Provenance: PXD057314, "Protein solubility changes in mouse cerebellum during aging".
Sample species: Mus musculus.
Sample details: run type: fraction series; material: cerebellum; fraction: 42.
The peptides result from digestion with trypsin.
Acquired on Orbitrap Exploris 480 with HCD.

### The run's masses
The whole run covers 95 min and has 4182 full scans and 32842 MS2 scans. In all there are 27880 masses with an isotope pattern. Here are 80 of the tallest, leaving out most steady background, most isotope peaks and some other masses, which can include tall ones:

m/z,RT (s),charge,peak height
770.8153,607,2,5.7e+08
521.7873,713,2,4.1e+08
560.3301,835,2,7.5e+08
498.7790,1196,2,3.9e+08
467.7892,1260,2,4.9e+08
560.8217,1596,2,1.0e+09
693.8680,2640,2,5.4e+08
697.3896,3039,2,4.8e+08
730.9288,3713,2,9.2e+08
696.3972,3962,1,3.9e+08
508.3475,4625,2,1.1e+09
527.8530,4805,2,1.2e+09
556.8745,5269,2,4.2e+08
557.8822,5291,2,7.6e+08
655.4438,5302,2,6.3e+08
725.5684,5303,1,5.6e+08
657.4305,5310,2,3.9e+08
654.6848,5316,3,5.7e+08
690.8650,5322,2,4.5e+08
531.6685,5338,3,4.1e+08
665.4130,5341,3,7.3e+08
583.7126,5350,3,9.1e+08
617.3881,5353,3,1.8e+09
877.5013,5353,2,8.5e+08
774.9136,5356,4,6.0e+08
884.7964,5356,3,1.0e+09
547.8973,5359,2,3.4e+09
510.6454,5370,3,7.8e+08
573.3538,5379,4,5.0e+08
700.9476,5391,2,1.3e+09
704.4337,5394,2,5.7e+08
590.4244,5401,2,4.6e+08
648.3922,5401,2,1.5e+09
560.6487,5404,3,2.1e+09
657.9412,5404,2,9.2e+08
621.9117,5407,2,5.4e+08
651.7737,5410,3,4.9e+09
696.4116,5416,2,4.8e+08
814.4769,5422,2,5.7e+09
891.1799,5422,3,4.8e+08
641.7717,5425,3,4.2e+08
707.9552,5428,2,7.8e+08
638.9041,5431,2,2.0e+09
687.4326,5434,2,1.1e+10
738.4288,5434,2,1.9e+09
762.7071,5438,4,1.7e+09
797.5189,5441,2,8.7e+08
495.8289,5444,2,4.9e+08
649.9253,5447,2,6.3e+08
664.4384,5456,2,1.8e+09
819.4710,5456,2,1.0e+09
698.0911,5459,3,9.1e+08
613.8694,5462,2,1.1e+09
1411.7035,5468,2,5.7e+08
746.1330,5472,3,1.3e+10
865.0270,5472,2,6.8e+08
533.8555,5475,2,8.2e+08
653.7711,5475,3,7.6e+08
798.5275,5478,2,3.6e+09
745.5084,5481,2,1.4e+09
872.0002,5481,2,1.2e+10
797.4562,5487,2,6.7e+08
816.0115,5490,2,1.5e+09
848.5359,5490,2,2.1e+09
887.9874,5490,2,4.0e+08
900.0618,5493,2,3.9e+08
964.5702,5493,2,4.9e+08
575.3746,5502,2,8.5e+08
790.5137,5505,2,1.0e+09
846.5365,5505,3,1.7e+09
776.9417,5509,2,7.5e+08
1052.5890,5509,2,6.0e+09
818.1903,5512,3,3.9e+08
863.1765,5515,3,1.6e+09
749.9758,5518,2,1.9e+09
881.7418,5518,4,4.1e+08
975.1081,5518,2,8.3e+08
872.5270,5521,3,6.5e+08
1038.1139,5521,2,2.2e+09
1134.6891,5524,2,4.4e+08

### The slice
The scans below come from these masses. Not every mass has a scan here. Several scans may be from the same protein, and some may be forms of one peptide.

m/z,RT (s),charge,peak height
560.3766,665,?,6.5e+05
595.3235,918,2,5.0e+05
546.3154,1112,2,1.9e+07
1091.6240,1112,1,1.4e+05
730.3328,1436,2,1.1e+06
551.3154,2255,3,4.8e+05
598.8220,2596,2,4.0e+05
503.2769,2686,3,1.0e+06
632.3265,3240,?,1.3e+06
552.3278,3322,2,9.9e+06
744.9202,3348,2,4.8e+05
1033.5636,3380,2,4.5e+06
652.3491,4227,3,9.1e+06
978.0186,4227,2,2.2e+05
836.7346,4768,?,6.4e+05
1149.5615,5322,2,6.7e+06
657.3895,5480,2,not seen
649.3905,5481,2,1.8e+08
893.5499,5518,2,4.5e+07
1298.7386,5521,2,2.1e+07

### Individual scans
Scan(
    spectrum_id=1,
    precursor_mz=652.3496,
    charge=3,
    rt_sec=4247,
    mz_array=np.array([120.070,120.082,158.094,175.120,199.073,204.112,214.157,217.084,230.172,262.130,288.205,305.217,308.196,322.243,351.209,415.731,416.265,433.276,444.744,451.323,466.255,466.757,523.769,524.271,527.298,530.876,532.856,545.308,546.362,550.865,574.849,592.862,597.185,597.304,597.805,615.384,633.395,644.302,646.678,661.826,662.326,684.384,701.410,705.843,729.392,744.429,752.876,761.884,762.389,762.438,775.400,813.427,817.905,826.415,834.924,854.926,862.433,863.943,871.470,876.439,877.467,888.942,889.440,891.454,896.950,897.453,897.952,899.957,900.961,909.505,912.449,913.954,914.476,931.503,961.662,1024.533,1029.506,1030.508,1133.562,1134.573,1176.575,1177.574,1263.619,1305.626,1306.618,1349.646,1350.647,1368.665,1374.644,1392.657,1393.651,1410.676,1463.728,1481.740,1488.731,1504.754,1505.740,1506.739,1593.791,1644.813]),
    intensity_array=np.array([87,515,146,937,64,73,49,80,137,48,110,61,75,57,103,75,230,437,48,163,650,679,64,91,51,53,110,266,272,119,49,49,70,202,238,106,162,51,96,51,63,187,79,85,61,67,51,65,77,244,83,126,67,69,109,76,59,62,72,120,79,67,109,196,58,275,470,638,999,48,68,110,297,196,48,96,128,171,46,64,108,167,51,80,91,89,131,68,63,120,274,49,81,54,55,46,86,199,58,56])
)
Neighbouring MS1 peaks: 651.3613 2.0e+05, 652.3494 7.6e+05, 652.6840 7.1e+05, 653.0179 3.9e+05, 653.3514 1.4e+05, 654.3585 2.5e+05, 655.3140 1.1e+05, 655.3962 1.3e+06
Hits: {"[+304.2071]-QLSEFDTEREQLR": "99%"}
Fragment annotation:
  175.12 y1
  288.21 y2
  416.27 y3
  545.31 y4
  701.41 y5
  351.21 y5^2
  415.73 y6^2
  931.50 y7
  466.26 y7^2
  523.77 y8^2
  597.30 y9^2
  661.83 y10^2
  761.88 y12^2
  433.28 b1
  546.36 b2
  633.40 b3
  762.44 b4
  909.51 b5
  1024.53 b6
  158.09 y1-NH3
  527.30 y4-H2O
  684.38 y5-NH3
  813.43 y6-NH3
  914.48 y7-NH3
  1029.51 y8-NH3
  1176.58 y9-NH3
  1305.63 y10-NH3
  1392.66 y11-NH3
  1504.75 y12-H2O
  1505.74 y12-NH3
  752.88 y12-H2O^2
  615.38 b3-H2O
  744.43 b4-H2O
  646.68 p-NH3^3
  199.07 int(SE-H2O)
  217.08 int(SE)
  120.08 F immonium
  305.22 whole tag
  466.76 y7^2 iso1
  597.81 y9^2 iso1
  662.33 y10^2 iso1
  762.39 y12^2 iso1
  1306.62 y10-NH3 iso1

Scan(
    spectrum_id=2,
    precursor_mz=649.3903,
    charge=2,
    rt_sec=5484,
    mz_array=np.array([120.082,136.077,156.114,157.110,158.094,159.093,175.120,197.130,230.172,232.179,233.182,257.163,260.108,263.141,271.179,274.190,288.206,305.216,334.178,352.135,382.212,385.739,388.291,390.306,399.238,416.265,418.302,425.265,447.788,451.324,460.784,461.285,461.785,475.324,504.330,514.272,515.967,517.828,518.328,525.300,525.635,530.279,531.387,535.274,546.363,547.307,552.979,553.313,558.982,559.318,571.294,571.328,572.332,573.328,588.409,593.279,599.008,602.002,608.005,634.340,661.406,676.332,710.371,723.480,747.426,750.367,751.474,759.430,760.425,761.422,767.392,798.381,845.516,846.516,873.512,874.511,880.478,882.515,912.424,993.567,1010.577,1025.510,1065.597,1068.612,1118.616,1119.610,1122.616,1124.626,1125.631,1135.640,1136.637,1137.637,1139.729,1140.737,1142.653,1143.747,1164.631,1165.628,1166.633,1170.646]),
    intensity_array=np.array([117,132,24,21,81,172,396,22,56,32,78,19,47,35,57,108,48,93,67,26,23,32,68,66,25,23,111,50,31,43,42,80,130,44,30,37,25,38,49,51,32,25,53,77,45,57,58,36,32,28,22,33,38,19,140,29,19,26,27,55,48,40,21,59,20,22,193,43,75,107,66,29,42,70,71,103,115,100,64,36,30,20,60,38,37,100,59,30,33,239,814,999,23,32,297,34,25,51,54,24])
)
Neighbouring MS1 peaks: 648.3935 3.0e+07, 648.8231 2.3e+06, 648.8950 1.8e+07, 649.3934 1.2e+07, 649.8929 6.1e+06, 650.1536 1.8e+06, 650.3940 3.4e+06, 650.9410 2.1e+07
Hits: {"[+304.2071]-ILGYMQLR": "99%"}
Fragment annotation:
  175.12 y1
  288.21 y2
  416.27 y3
  547.31 y4
  710.37 y5
  767.39 y6
  880.48 y7
  418.30 b1
  531.39 b2
  588.41 b3
  751.47 b4
  882.52 b5
  1010.58 b6
  157.11 y1-H2O
  158.09 y1-NH3
  271.18 y2-NH3
  399.24 y3-NH3
  530.28 y4-NH3
  750.37 y6-NH3
  390.31 a1
  723.48 a4
  334.18 int(LGY)
  352.14 int(GYM)
  136.08 Y immonium
  305.22 whole tag

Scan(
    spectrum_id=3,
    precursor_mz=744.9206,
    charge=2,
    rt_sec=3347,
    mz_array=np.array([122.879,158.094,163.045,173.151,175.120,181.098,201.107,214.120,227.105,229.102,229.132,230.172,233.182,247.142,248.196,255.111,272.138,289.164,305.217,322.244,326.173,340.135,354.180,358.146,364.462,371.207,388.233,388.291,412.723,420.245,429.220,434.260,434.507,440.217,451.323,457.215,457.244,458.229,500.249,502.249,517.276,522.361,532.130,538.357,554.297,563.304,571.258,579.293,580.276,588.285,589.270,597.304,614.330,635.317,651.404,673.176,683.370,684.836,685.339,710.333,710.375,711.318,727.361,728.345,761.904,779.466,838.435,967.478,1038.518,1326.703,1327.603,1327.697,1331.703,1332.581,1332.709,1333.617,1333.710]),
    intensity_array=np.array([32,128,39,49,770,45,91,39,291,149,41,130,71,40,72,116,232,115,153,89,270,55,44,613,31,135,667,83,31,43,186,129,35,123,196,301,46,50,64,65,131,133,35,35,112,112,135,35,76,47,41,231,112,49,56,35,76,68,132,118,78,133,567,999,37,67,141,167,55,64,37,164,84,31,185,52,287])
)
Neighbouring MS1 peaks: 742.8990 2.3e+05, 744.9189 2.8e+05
Hits: {"[+304.2071]-EEFQEAK[+304.2071]": "90%"}
Fragment annotation:
  451.32 y1
  522.36 y2
  651.40 y3
  779.47 y4
  434.26 b1
  563.30 b2
  710.38 b3
  838.44 b4
  967.48 b5
  1038.52 b6
  305.22 whole tag

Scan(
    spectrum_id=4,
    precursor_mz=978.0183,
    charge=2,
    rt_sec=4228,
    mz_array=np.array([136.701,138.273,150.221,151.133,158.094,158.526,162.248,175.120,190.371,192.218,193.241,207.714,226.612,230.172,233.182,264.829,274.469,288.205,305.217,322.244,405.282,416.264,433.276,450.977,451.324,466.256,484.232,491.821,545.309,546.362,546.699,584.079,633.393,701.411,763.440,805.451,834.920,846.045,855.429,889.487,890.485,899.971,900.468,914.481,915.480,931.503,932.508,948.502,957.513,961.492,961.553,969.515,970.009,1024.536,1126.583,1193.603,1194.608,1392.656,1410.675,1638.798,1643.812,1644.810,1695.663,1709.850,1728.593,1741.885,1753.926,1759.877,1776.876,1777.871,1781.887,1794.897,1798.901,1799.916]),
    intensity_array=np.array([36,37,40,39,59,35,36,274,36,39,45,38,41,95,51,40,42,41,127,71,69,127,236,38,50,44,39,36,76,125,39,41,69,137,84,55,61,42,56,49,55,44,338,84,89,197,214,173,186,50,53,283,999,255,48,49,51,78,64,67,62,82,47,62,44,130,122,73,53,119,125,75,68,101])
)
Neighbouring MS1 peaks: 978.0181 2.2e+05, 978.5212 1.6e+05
The same neutral mass as scan 1, at another charge and at about the same time. Recurring here: that scan's b6, y1, y2, y3, y4, y5, y7 and y7^2.
Hits: {"[+304.2071]-QLSEFDTEREQLR": "99%"}
Fragment annotation:
  175.12 y1
  288.21 y2
  416.26 y3
  545.31 y4
  701.41 y5
  931.50 y7
  466.26 y7^2
  1193.60 y9
  433.28 b1
  546.36 b2
  633.39 b3
  1024.54 b6
  158.09 y1-NH3
  914.48 y7-NH3
  1392.66 y11-NH3
  405.28 a1
  969.52 p-NH3^2
  305.22 whole tag
  915.48 y7-NH3 iso1
  932.51 y7 iso1
  1194.61 y9 iso1

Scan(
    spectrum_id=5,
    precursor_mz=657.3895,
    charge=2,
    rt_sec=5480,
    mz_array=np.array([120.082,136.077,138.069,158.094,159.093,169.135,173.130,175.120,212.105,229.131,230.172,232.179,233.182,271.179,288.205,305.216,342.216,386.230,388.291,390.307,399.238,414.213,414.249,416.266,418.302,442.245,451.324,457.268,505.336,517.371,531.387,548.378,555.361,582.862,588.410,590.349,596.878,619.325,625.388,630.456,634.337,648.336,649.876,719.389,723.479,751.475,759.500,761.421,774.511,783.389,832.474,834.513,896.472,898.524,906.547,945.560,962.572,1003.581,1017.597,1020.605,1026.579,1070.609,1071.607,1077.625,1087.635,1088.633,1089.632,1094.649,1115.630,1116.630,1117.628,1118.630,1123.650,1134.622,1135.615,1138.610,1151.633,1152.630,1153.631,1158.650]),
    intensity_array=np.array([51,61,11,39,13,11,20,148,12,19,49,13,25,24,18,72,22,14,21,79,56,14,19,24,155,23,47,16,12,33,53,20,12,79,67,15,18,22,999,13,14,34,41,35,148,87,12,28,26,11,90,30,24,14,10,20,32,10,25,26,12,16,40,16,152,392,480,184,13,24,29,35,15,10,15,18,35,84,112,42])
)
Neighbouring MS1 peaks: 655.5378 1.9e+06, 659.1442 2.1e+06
Compared with scan 2, this peptide measures about 16.00 Da heavier. Recurring here: scan 2's b1, b2, b3, b4, y1, y2 and y3. Shifted by that mass: that scan's b6 to 1026.58, y6 to 783.39, y7 to 896.47.
Hits: {"[+304.2071]-ILGYM[+15.9949]QLR": "99%"}
Fragment annotation:
  175.12 y1
  288.21 y2
  416.27 y3
  783.39 y6
  896.47 y7
  418.30 b1
  531.39 b2
  588.41 b3
  751.48 b4
  1026.58 b6
  158.09 y1-NH3
  271.18 y2-NH3
  399.24 y3-NH3
  719.39 y6-CH4SO
  832.47 y7-CH4SO
  834.51 b5-CH4SO
  962.57 b6-CH4SO
  390.31 a1
  723.48 a4
  625.39 p-CH4SO^2
  136.08 Y immonium
  305.22 whole tag

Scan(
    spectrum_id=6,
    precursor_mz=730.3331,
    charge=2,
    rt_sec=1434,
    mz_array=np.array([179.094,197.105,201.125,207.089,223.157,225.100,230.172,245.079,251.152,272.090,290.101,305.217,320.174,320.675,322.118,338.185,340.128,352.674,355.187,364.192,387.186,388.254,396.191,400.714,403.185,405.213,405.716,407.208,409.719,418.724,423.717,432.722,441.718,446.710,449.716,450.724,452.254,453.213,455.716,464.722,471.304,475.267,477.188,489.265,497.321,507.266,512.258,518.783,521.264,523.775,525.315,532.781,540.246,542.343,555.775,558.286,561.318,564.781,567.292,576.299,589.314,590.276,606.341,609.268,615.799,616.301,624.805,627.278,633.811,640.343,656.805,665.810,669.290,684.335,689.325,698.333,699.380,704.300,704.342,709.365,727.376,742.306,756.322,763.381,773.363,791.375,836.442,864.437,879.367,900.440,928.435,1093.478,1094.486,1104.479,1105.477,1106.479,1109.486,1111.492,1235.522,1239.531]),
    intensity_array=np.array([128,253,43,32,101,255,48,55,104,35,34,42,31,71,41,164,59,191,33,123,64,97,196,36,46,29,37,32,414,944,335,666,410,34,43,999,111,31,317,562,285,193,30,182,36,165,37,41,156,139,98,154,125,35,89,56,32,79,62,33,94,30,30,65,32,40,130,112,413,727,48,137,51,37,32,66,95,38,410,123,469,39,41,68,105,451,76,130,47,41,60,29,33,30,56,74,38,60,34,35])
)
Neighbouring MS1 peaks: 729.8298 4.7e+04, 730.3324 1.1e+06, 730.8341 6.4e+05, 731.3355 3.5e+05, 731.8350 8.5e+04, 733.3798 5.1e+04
Hits: {"[+42.0106]-MFPNHQDPEFR": "60%"}
Fragment annotation:
  791.38 y6
  396.19 y6^2
  928.44 y7
  464.72 y7^2
  669.29 b5
  773.36 y6-H2O
  387.19 y6-H2O^2
  455.72 y7-H2O^2

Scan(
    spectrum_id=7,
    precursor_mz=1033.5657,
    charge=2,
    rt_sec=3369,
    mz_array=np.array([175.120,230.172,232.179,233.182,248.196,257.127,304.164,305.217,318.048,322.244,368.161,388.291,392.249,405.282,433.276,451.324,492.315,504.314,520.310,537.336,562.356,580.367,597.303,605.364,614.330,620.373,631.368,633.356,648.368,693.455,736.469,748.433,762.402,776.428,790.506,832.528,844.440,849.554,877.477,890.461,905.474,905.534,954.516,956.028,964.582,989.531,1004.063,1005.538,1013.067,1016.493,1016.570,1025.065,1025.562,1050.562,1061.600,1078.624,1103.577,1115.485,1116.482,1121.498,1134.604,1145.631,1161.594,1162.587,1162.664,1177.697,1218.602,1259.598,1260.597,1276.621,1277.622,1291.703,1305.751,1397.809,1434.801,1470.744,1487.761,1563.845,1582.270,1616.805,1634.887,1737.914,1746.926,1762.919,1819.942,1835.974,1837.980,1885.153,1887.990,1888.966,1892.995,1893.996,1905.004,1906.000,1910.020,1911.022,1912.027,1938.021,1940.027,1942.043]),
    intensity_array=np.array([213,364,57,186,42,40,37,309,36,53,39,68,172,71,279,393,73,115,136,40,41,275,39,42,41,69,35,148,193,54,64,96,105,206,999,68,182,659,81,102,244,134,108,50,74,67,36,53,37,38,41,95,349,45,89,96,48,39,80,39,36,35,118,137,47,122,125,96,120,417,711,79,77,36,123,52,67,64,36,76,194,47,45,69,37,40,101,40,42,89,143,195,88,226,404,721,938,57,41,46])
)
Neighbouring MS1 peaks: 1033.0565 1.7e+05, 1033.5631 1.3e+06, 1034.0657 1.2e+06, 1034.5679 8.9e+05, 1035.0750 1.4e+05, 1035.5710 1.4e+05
Hits: {"[+304.2071]-SQQQEQQDPLEK[+304.2071]": "99%"}
Fragment annotation:
  451.32 y1
  580.37 y2
  693.46 y3
  790.51 y4
  905.53 y5
  392.25 b1
  520.31 b2
  648.37 b3
  776.43 b4
  905.47 b5
  1161.59 b7
  1276.62 b8
  562.36 y2-H2O
  1016.57 y6-NH3
  1259.60 b8-NH3
  492.32 a2
  620.37 a3
  748.43 a4
  877.48 a5
  305.22 whole tag
  1260.60 b8-NH3 iso1
Likely also present: [+304.2071]-QAEEQVNDLK[+304.2071]ER [z=2] - y1 175.12, y2 304.16, b2 504.31, b3 633.36, y3 736.47, b4 762.40, y4 849.55, b5 890.46, y5 964.58, b6 989.53, y6 1078.62, b7 1103.58, y7 1177.70, b8 1218.60, y8 1305.75, y9 1434.80, y10 1563.85, y11 1634.89

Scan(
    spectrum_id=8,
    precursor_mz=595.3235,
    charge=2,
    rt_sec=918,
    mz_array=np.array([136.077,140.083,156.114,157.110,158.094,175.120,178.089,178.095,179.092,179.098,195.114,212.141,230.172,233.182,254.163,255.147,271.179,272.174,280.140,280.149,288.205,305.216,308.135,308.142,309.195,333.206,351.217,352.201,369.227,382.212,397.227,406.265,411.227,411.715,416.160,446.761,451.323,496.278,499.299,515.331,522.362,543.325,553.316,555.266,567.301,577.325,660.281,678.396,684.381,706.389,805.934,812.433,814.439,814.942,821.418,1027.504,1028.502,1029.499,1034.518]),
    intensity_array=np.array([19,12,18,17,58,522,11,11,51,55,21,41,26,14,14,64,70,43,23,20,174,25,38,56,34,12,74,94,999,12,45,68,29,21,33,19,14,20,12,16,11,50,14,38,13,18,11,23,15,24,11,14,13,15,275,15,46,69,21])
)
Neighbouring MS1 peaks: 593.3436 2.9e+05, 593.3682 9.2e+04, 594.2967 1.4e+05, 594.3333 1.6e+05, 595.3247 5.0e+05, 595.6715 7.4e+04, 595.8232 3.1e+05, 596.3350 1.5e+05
Hits: {"[+304.2071]-THYDPPR": "99%"}
Fragment annotation:
  175.12 y1
  272.17 y2
  369.23 y3
  406.27 b1
  543.33 b2
  706.39 b3
  821.42 b4
  157.11 y1-H2O
  158.09 y1-NH3
  254.16 y2-H2O
  255.15 y2-NH3
  351.22 y3-H2O
  352.20 y3-NH3
  515.33 a2
  678.40 a3
  195.11 int(PP)
  416.16 int(HYD)
  136.08 Y immonium
  305.22 whole tag

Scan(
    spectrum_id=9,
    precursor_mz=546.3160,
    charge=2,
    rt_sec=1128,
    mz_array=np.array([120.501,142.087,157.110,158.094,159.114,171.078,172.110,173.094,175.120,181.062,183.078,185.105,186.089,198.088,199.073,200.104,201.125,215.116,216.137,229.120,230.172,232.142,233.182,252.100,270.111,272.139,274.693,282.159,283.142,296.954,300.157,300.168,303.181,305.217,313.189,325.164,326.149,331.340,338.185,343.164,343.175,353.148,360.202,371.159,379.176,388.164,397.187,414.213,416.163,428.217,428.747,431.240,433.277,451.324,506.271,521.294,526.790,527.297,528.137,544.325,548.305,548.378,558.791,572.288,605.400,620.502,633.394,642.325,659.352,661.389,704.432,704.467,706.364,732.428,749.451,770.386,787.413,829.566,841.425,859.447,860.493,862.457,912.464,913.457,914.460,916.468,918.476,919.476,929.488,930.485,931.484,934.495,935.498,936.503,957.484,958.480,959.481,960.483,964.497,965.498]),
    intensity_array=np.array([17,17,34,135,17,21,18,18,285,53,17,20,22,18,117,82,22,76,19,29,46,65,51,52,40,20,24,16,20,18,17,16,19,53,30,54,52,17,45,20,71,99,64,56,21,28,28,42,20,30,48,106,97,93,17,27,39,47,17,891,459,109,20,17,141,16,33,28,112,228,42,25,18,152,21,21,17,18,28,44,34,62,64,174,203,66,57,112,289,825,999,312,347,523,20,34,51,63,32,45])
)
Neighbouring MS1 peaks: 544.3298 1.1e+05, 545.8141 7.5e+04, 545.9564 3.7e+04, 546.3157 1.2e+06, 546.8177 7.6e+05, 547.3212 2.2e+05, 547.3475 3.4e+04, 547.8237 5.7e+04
Hits: {"[+304.2071]-QDLAQGR": "99%"}
Fragment annotation:
  175.12 y1
  232.14 y2
  360.20 y3
  431.24 y4
  544.33 y5
  659.35 y6
  433.28 b1
  548.31 b2
  661.39 b3
  732.43 b4
  860.49 b5
  157.11 y1-H2O
  158.09 y1-NH3
  215.12 y2-NH3
  343.18 y3-NH3
  414.21 y4-NH3
  527.30 y5-NH3
  642.33 y6-NH3
  633.39 a3
  704.43 a4
  300.16 int(DLA)
  313.19 int(LAQ)
  428.22 int(DLAQ)
  305.22 whole tag

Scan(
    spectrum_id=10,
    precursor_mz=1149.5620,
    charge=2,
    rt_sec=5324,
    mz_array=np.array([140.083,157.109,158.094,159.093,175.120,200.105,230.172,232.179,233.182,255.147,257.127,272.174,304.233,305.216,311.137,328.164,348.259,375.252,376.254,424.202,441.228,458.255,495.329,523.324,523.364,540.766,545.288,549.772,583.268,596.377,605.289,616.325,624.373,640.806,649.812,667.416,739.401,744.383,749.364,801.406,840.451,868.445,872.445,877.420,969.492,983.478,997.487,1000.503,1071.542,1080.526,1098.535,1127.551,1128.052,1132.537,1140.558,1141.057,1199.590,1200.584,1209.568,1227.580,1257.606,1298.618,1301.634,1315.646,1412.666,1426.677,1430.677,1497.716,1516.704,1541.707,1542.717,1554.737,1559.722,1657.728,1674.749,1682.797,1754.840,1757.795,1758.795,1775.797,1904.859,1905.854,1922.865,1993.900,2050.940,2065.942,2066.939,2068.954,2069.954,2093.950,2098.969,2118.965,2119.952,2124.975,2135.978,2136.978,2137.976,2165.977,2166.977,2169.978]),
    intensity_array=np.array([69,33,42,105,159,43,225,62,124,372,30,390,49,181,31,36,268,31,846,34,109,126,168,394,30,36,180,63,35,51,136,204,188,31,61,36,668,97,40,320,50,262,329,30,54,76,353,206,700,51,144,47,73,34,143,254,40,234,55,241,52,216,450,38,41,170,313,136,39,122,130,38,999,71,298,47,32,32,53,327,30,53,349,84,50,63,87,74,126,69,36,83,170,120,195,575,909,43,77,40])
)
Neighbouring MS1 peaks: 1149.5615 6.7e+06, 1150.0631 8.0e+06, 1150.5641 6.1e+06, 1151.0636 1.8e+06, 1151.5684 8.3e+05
Hits: {"[+304.2071]-AFTDEETEAQAGQASWPR": "99%"}
Fragment annotation:
  175.12 y1
  272.17 y2
  458.26 y3
  545.29 y4
  616.33 y5
  744.38 y6
  801.41 y7
  872.45 y8
  1000.50 y9
  1071.54 y10
  1200.58 y11
  1301.63 y12
  1430.68 y13
  1559.72 y14
  1674.75 y15
  1775.80 y16
  1922.87 y17
  376.25 b1
  523.32 b2
  624.37 b3
  739.40 b4
  868.45 b5
  997.49 b6
  1098.54 b7
  1227.58 b8
  1298.62 b9
  1426.68 b10
  1497.72 b11
  1554.74 b12
  1682.80 b13
  157.11 y1-H2O
  158.09 y1-NH3
  255.15 y2-NH3
  441.23 y3-NH3
  983.48 y9-NH3
  1412.67 y13-H2O
  1541.71 y14-H2O
  1657.73 y15-NH3
  1757.80 y16-H2O
  1904.86 y17-H2O
  1905.85 y17-NH3
  1080.53 b7-H2O
  1209.57 b8-H2O
  348.26 a1
  495.33 a2
  596.38 a3
  840.45 a5
  969.49 a6
  1199.59 a8
  1140.56 p-H2O^2
  1141.06 p-NH3^2
  200.11 int(AQ)
  257.13 int(QAG)
  328.16 int(AQAG)
  159.09 W immonium
  305.22 whole tag
  1542.72 y14-H2O iso1
  1758.80 y16-H2O iso1

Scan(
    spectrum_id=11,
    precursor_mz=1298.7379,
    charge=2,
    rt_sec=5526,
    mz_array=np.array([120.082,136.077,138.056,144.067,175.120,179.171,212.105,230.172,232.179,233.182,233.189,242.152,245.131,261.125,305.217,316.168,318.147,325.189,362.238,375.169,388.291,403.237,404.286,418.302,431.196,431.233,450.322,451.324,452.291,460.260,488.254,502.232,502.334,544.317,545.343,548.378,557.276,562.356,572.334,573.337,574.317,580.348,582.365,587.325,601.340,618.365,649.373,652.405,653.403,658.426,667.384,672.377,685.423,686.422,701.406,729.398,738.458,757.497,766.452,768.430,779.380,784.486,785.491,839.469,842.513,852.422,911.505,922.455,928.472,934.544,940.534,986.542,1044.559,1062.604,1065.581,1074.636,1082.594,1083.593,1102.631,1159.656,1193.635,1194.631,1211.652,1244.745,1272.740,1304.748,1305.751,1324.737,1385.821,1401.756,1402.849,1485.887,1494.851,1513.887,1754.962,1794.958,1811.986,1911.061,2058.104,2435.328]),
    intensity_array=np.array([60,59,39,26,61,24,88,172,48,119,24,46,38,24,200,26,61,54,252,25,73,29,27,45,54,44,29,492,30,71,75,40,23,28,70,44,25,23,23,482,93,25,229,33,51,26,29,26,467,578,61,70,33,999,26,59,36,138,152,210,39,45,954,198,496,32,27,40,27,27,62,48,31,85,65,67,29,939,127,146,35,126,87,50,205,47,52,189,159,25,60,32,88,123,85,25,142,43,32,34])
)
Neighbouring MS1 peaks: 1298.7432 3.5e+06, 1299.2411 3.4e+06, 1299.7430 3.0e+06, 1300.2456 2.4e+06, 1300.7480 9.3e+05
Hits: {"[+304.2071]-GPNIVGPYGILQPFADAMK[+304.2071]": "99%"}
Fragment annotation:
  451.32 y1
  582.37 y2
  653.40 y3
  768.43 y4
  839.47 y5
  986.54 y6
  1083.59 y7
  1211.65 y8
  1324.74 y9
  1494.85 y11
  1754.96 y13
  1811.99 y14
  1911.06 y15
  362.24 b1
  573.34 b3
  686.42 b4
  785.49 b5
  842.51 b6
  1102.63 b8
  1159.66 b9
  1272.74 b10
  1385.82 b11
  1513.89 b12
  1065.58 y7-H2O
  1193.64 y8-H2O
  1194.63 y8-NH3
  1794.96 y14-NH3
  545.34 a3
  658.43 a4
  757.50 a5
  1074.64 a8
  1244.75 a10
  1485.89 a12
  212.11 int(PN)
  242.15 int(LQ)
  245.13 int(PF)
  261.13 int(PY)
  316.17 int(PFA)
  318.15 int(GPY)
  325.19 int(PNI)
  375.17 int(GPYG)
  431.20 int(PFAD)
  431.23 int(PYGI)
  452.29 int(ILQP)
  502.23 int(PFADA)
  544.32 int(PYGIL)
  672.38 int(PYGILQ)
  120.08 F immonium
  136.08 Y immonium
  305.22 whole tag

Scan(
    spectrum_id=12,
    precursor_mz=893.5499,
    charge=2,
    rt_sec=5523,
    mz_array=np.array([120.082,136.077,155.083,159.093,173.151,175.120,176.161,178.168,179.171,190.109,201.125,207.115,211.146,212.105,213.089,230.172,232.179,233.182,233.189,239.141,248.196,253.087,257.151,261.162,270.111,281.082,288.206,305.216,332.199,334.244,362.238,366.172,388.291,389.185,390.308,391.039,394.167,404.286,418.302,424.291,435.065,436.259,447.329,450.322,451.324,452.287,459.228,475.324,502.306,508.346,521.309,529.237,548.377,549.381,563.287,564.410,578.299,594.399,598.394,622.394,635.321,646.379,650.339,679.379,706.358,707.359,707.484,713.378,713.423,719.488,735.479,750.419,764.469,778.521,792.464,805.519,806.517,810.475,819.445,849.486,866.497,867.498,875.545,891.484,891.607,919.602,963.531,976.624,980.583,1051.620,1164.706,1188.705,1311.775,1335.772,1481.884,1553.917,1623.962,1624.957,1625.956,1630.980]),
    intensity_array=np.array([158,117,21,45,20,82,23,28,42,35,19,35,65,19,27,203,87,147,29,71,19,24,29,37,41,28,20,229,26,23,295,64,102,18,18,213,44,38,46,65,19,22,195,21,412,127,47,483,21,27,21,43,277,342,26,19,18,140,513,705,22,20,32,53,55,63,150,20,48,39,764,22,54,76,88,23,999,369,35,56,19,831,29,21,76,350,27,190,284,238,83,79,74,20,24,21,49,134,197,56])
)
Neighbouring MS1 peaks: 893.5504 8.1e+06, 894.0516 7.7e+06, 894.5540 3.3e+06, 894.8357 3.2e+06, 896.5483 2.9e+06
Hits: {"[+304.2071]-GIFLAIGPDFK[+304.2071]": "99%"}
Fragment annotation:
  451.32 y1
  598.39 y2
  713.42 y3
  810.48 y4
  867.50 y5
  980.58 y6
  1051.62 y7
  1164.71 y8
  1311.78 y9
  362.24 b1
  475.32 b2
  622.39 b3
  735.48 b4
  806.52 b5
  919.60 b6
  976.62 b7
  1188.71 b9
  1335.77 b10
  792.46 y4-H2O
  849.49 y5-H2O
  334.24 a1
  447.33 a2
  594.40 a3
  707.48 a4
  778.52 a5
  891.61 a6
  155.08 int(GP)
  213.09 int(PD)
  261.16 int(IF)
  270.11 int(GPD)
  332.20 int(FLA)
  120.08 F immonium
  305.22 whole tag

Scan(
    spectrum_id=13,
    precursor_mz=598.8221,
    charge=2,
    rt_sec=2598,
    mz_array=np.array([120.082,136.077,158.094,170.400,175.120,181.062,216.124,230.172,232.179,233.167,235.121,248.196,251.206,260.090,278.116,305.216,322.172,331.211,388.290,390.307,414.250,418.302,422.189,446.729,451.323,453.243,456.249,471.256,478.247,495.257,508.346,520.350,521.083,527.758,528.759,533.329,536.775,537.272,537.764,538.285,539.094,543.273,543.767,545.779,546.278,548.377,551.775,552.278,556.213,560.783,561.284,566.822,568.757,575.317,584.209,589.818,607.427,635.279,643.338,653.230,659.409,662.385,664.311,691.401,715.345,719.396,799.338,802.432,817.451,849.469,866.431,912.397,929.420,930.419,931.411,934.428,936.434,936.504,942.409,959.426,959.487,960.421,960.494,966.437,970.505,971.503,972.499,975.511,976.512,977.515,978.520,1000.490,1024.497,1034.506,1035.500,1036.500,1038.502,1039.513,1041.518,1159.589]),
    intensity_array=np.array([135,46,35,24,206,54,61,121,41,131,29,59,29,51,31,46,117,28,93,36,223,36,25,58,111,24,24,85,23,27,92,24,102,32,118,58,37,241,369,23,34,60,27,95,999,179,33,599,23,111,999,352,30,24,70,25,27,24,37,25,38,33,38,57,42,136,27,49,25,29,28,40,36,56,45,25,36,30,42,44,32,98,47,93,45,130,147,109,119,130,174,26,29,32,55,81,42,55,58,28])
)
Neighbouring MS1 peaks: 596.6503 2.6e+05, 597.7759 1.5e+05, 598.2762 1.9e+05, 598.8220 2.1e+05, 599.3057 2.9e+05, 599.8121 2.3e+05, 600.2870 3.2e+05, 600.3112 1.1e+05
Hits: {"[+304.2071]-IDADM[+15.9949]VGR": "90%"}
Fragment annotation:
  175.12 y1
  331.21 y3
  478.25 y4
  664.31 y6
  418.30 b1
  533.33 b2
  719.40 b4
  866.43 b5
  158.09 y1-NH3
  414.25 y4-CH4SO
  715.35 y7-CH4SO
  802.43 b5-CH4SO
  390.31 a1
  691.40 a4
  566.82 p-CH4SO^2
  589.82 p-H2O^2
  305.22 whole tag

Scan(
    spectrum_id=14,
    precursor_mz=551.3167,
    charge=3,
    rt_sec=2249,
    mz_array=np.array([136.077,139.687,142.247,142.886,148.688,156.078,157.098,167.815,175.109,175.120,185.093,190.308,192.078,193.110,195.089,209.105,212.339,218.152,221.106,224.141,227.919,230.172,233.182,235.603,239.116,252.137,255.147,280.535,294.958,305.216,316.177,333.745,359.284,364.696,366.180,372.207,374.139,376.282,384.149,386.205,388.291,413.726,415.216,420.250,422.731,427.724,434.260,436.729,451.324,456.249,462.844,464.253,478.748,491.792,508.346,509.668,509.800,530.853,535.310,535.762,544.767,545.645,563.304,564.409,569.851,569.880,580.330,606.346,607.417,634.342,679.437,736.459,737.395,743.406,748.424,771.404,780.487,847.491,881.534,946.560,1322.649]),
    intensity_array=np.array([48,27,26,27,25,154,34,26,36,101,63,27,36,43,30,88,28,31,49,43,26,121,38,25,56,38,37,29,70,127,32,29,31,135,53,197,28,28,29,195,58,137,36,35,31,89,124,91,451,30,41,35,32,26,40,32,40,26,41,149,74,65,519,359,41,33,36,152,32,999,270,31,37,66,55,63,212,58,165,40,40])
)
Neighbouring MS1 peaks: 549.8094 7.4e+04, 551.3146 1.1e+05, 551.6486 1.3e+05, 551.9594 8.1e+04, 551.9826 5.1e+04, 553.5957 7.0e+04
Hits: {"[+304.2071]-EEAHTTDLK[+304.2071]": "99%"}
Fragment annotation:
  451.32 y1
  564.41 y2
  679.44 y3
  780.49 y4
  881.53 y5
  509.80 y6^2
  434.26 b1
  563.30 b2
  634.34 b3
  771.40 b4
  386.21 b4^2
  436.73 b5^2
  544.77 b7^2
  427.72 b5-H2O^2
  535.76 b7-H2O^2
  535.31 a2
  606.35 a3
  743.41 a4
  209.11 int(AH)
  221.11 int(HT-H2O)
  239.12 int(HT)
  305.22 whole tag

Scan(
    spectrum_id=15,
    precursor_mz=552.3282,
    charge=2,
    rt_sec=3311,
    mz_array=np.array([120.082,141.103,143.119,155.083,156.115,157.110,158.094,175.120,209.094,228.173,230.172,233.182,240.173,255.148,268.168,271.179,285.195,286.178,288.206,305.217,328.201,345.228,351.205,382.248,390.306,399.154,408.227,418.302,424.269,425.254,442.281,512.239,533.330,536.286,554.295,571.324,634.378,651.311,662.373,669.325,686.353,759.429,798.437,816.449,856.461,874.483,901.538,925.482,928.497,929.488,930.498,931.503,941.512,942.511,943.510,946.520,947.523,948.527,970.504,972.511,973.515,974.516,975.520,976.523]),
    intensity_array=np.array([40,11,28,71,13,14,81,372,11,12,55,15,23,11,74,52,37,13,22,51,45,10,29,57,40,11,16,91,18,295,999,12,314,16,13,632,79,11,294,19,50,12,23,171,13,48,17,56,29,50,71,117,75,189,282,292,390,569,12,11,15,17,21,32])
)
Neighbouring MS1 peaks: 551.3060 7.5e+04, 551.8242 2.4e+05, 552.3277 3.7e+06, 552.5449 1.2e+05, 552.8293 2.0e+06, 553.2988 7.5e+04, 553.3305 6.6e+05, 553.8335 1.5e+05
Hits: {"[+304.2071]-IDEPGLR": "99%"}
Fragment annotation:
  175.12 y1
  288.21 y2
  345.23 y3
  442.28 y4
  571.32 y5
  686.35 y6
  418.30 b1
  533.33 b2
  662.37 b3
  759.43 b4
  816.45 b5
  157.11 y1-H2O
  158.09 y1-NH3
  271.18 y2-NH3
  328.20 y3-NH3
  424.27 y4-H2O
  425.25 y4-NH3
  554.30 y5-NH3
  669.33 y6-NH3
  798.44 b5-H2O
  390.31 a1
  634.38 a3
  155.08 int(PG)
  268.17 int(PGL)
  399.15 int(DEPG)
  305.22 whole tag

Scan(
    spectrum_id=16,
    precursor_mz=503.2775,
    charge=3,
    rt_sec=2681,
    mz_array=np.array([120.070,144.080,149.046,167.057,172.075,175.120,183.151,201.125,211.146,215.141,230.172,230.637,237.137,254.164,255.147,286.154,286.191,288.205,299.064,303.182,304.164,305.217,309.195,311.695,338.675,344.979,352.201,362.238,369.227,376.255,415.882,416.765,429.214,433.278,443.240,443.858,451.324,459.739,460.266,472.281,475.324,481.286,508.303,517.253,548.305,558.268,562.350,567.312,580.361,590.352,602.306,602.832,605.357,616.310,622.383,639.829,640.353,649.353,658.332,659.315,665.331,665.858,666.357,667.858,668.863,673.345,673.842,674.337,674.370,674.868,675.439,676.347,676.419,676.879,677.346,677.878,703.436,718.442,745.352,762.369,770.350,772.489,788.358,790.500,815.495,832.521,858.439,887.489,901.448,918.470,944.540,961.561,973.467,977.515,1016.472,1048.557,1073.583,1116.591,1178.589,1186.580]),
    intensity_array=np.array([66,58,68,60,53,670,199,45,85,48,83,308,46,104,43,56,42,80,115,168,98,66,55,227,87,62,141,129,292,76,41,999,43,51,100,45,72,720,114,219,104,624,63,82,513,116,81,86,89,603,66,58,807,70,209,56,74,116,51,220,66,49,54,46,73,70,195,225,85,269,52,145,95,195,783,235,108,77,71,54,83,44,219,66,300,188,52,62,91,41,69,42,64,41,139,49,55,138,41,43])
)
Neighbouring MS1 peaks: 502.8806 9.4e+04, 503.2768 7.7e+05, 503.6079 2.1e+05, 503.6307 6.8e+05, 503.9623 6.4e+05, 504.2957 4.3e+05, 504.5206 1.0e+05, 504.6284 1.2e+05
Hits: {"[+304.2071]-GLDLETDRER": "99%"}
Fragment annotation:
  175.12 y1
  304.16 y2
  460.27 y3
  230.64 y3^2
  676.35 y5
  338.68 y5^2
  918.47 y7
  459.74 y7^2
  517.25 y8^2
  362.24 b1
  475.32 b2
  590.35 b3
  703.44 b4
  1048.56 b7
  602.83 b8^2
  286.15 y2-H2O
  443.24 y3-NH3
  558.27 y4-NH3
  658.33 y5-H2O
  659.32 y5-NH3
  788.36 y6-NH3
  901.45 y7-NH3
  1016.47 y8-NH3
  675.44 a4
  305.22 whole tag
Likely also present: [+304.2071]-AGDEPLPRPPR [z=3] - y3 369.23, b2 433.28, b3 548.31, y5 622.38, b4 677.35, y7 832.52, b6 887.49, y8 961.56

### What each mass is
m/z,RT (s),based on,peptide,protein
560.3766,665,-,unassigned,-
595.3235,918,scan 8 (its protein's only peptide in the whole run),[+304.2071]-THYDPPR,Hnrnph1 (or a close relative) (rests on one peptide)
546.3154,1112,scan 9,[+304.2071]-QDLAQGR,Farp1
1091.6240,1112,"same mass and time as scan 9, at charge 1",[+304.2071]-QDLAQGR,Farp1
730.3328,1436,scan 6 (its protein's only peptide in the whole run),[+42.0106]-MFPNHQDPEFR (uncertain),"Plppr5, if the peptide is right (rests on one peptide)"
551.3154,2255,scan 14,[+304.2071]-EEAHTTDLK[+304.2071],Cttnbp2
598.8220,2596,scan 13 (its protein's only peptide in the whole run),[+304.2071]-IDADM[+15.9949]VGR,Umps (rests on one peptide)
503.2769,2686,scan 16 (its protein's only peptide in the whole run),[+304.2071]-GLDLETDRER,Mov10 (rests on one peptide)
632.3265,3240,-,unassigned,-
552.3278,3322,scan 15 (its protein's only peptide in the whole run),[+304.2071]-IDEPGLR,Pepd (rests on one peptide)
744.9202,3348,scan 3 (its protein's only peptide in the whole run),[+304.2071]-EEFQEAK[+304.2071],Man1c1 (rests on one peptide)
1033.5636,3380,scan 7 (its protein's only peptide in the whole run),[+304.2071]-SQQQEQQDPLEK[+304.2071],Cpeb4 (rests on one peptide)
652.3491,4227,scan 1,[+304.2071]-QLSEFDTEREQLR,Cttnbp2
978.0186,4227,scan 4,[+304.2071]-QLSEFDTEREQLR,Cttnbp2
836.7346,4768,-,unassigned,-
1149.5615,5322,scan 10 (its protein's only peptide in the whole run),[+304.2071]-AFTDEETEAQAGQASWPR,Dmwd (rests on one peptide)
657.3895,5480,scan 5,[+304.2071]-ILGYM[+15.9949]QLR,Mtnd1
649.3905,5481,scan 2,[+304.2071]-ILGYMQLR,Mtnd1
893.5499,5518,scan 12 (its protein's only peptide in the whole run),[+304.2071]-GIFLAIGPDFK[+304.2071],Enpp6 (rests on one peptide)
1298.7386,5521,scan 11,[+304.2071]-GPNIVGPYGILQPFADAMK[+304.2071],Mtnd1

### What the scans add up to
- Scans 1, 4 and 14: 2 peptides of Cortactin-binding protein 2 (Cttnbp2, B9EJA2). These scans cover residues 229-241 and 247-255 of its 1648 residues.
- Scans 2, 5 and 11: 2 peptides of NADH-ubiquinone oxidoreductase chain 1 (Mtnd1, P03888). These scans cover residues 27-34 and 36-54 of its 318 residues.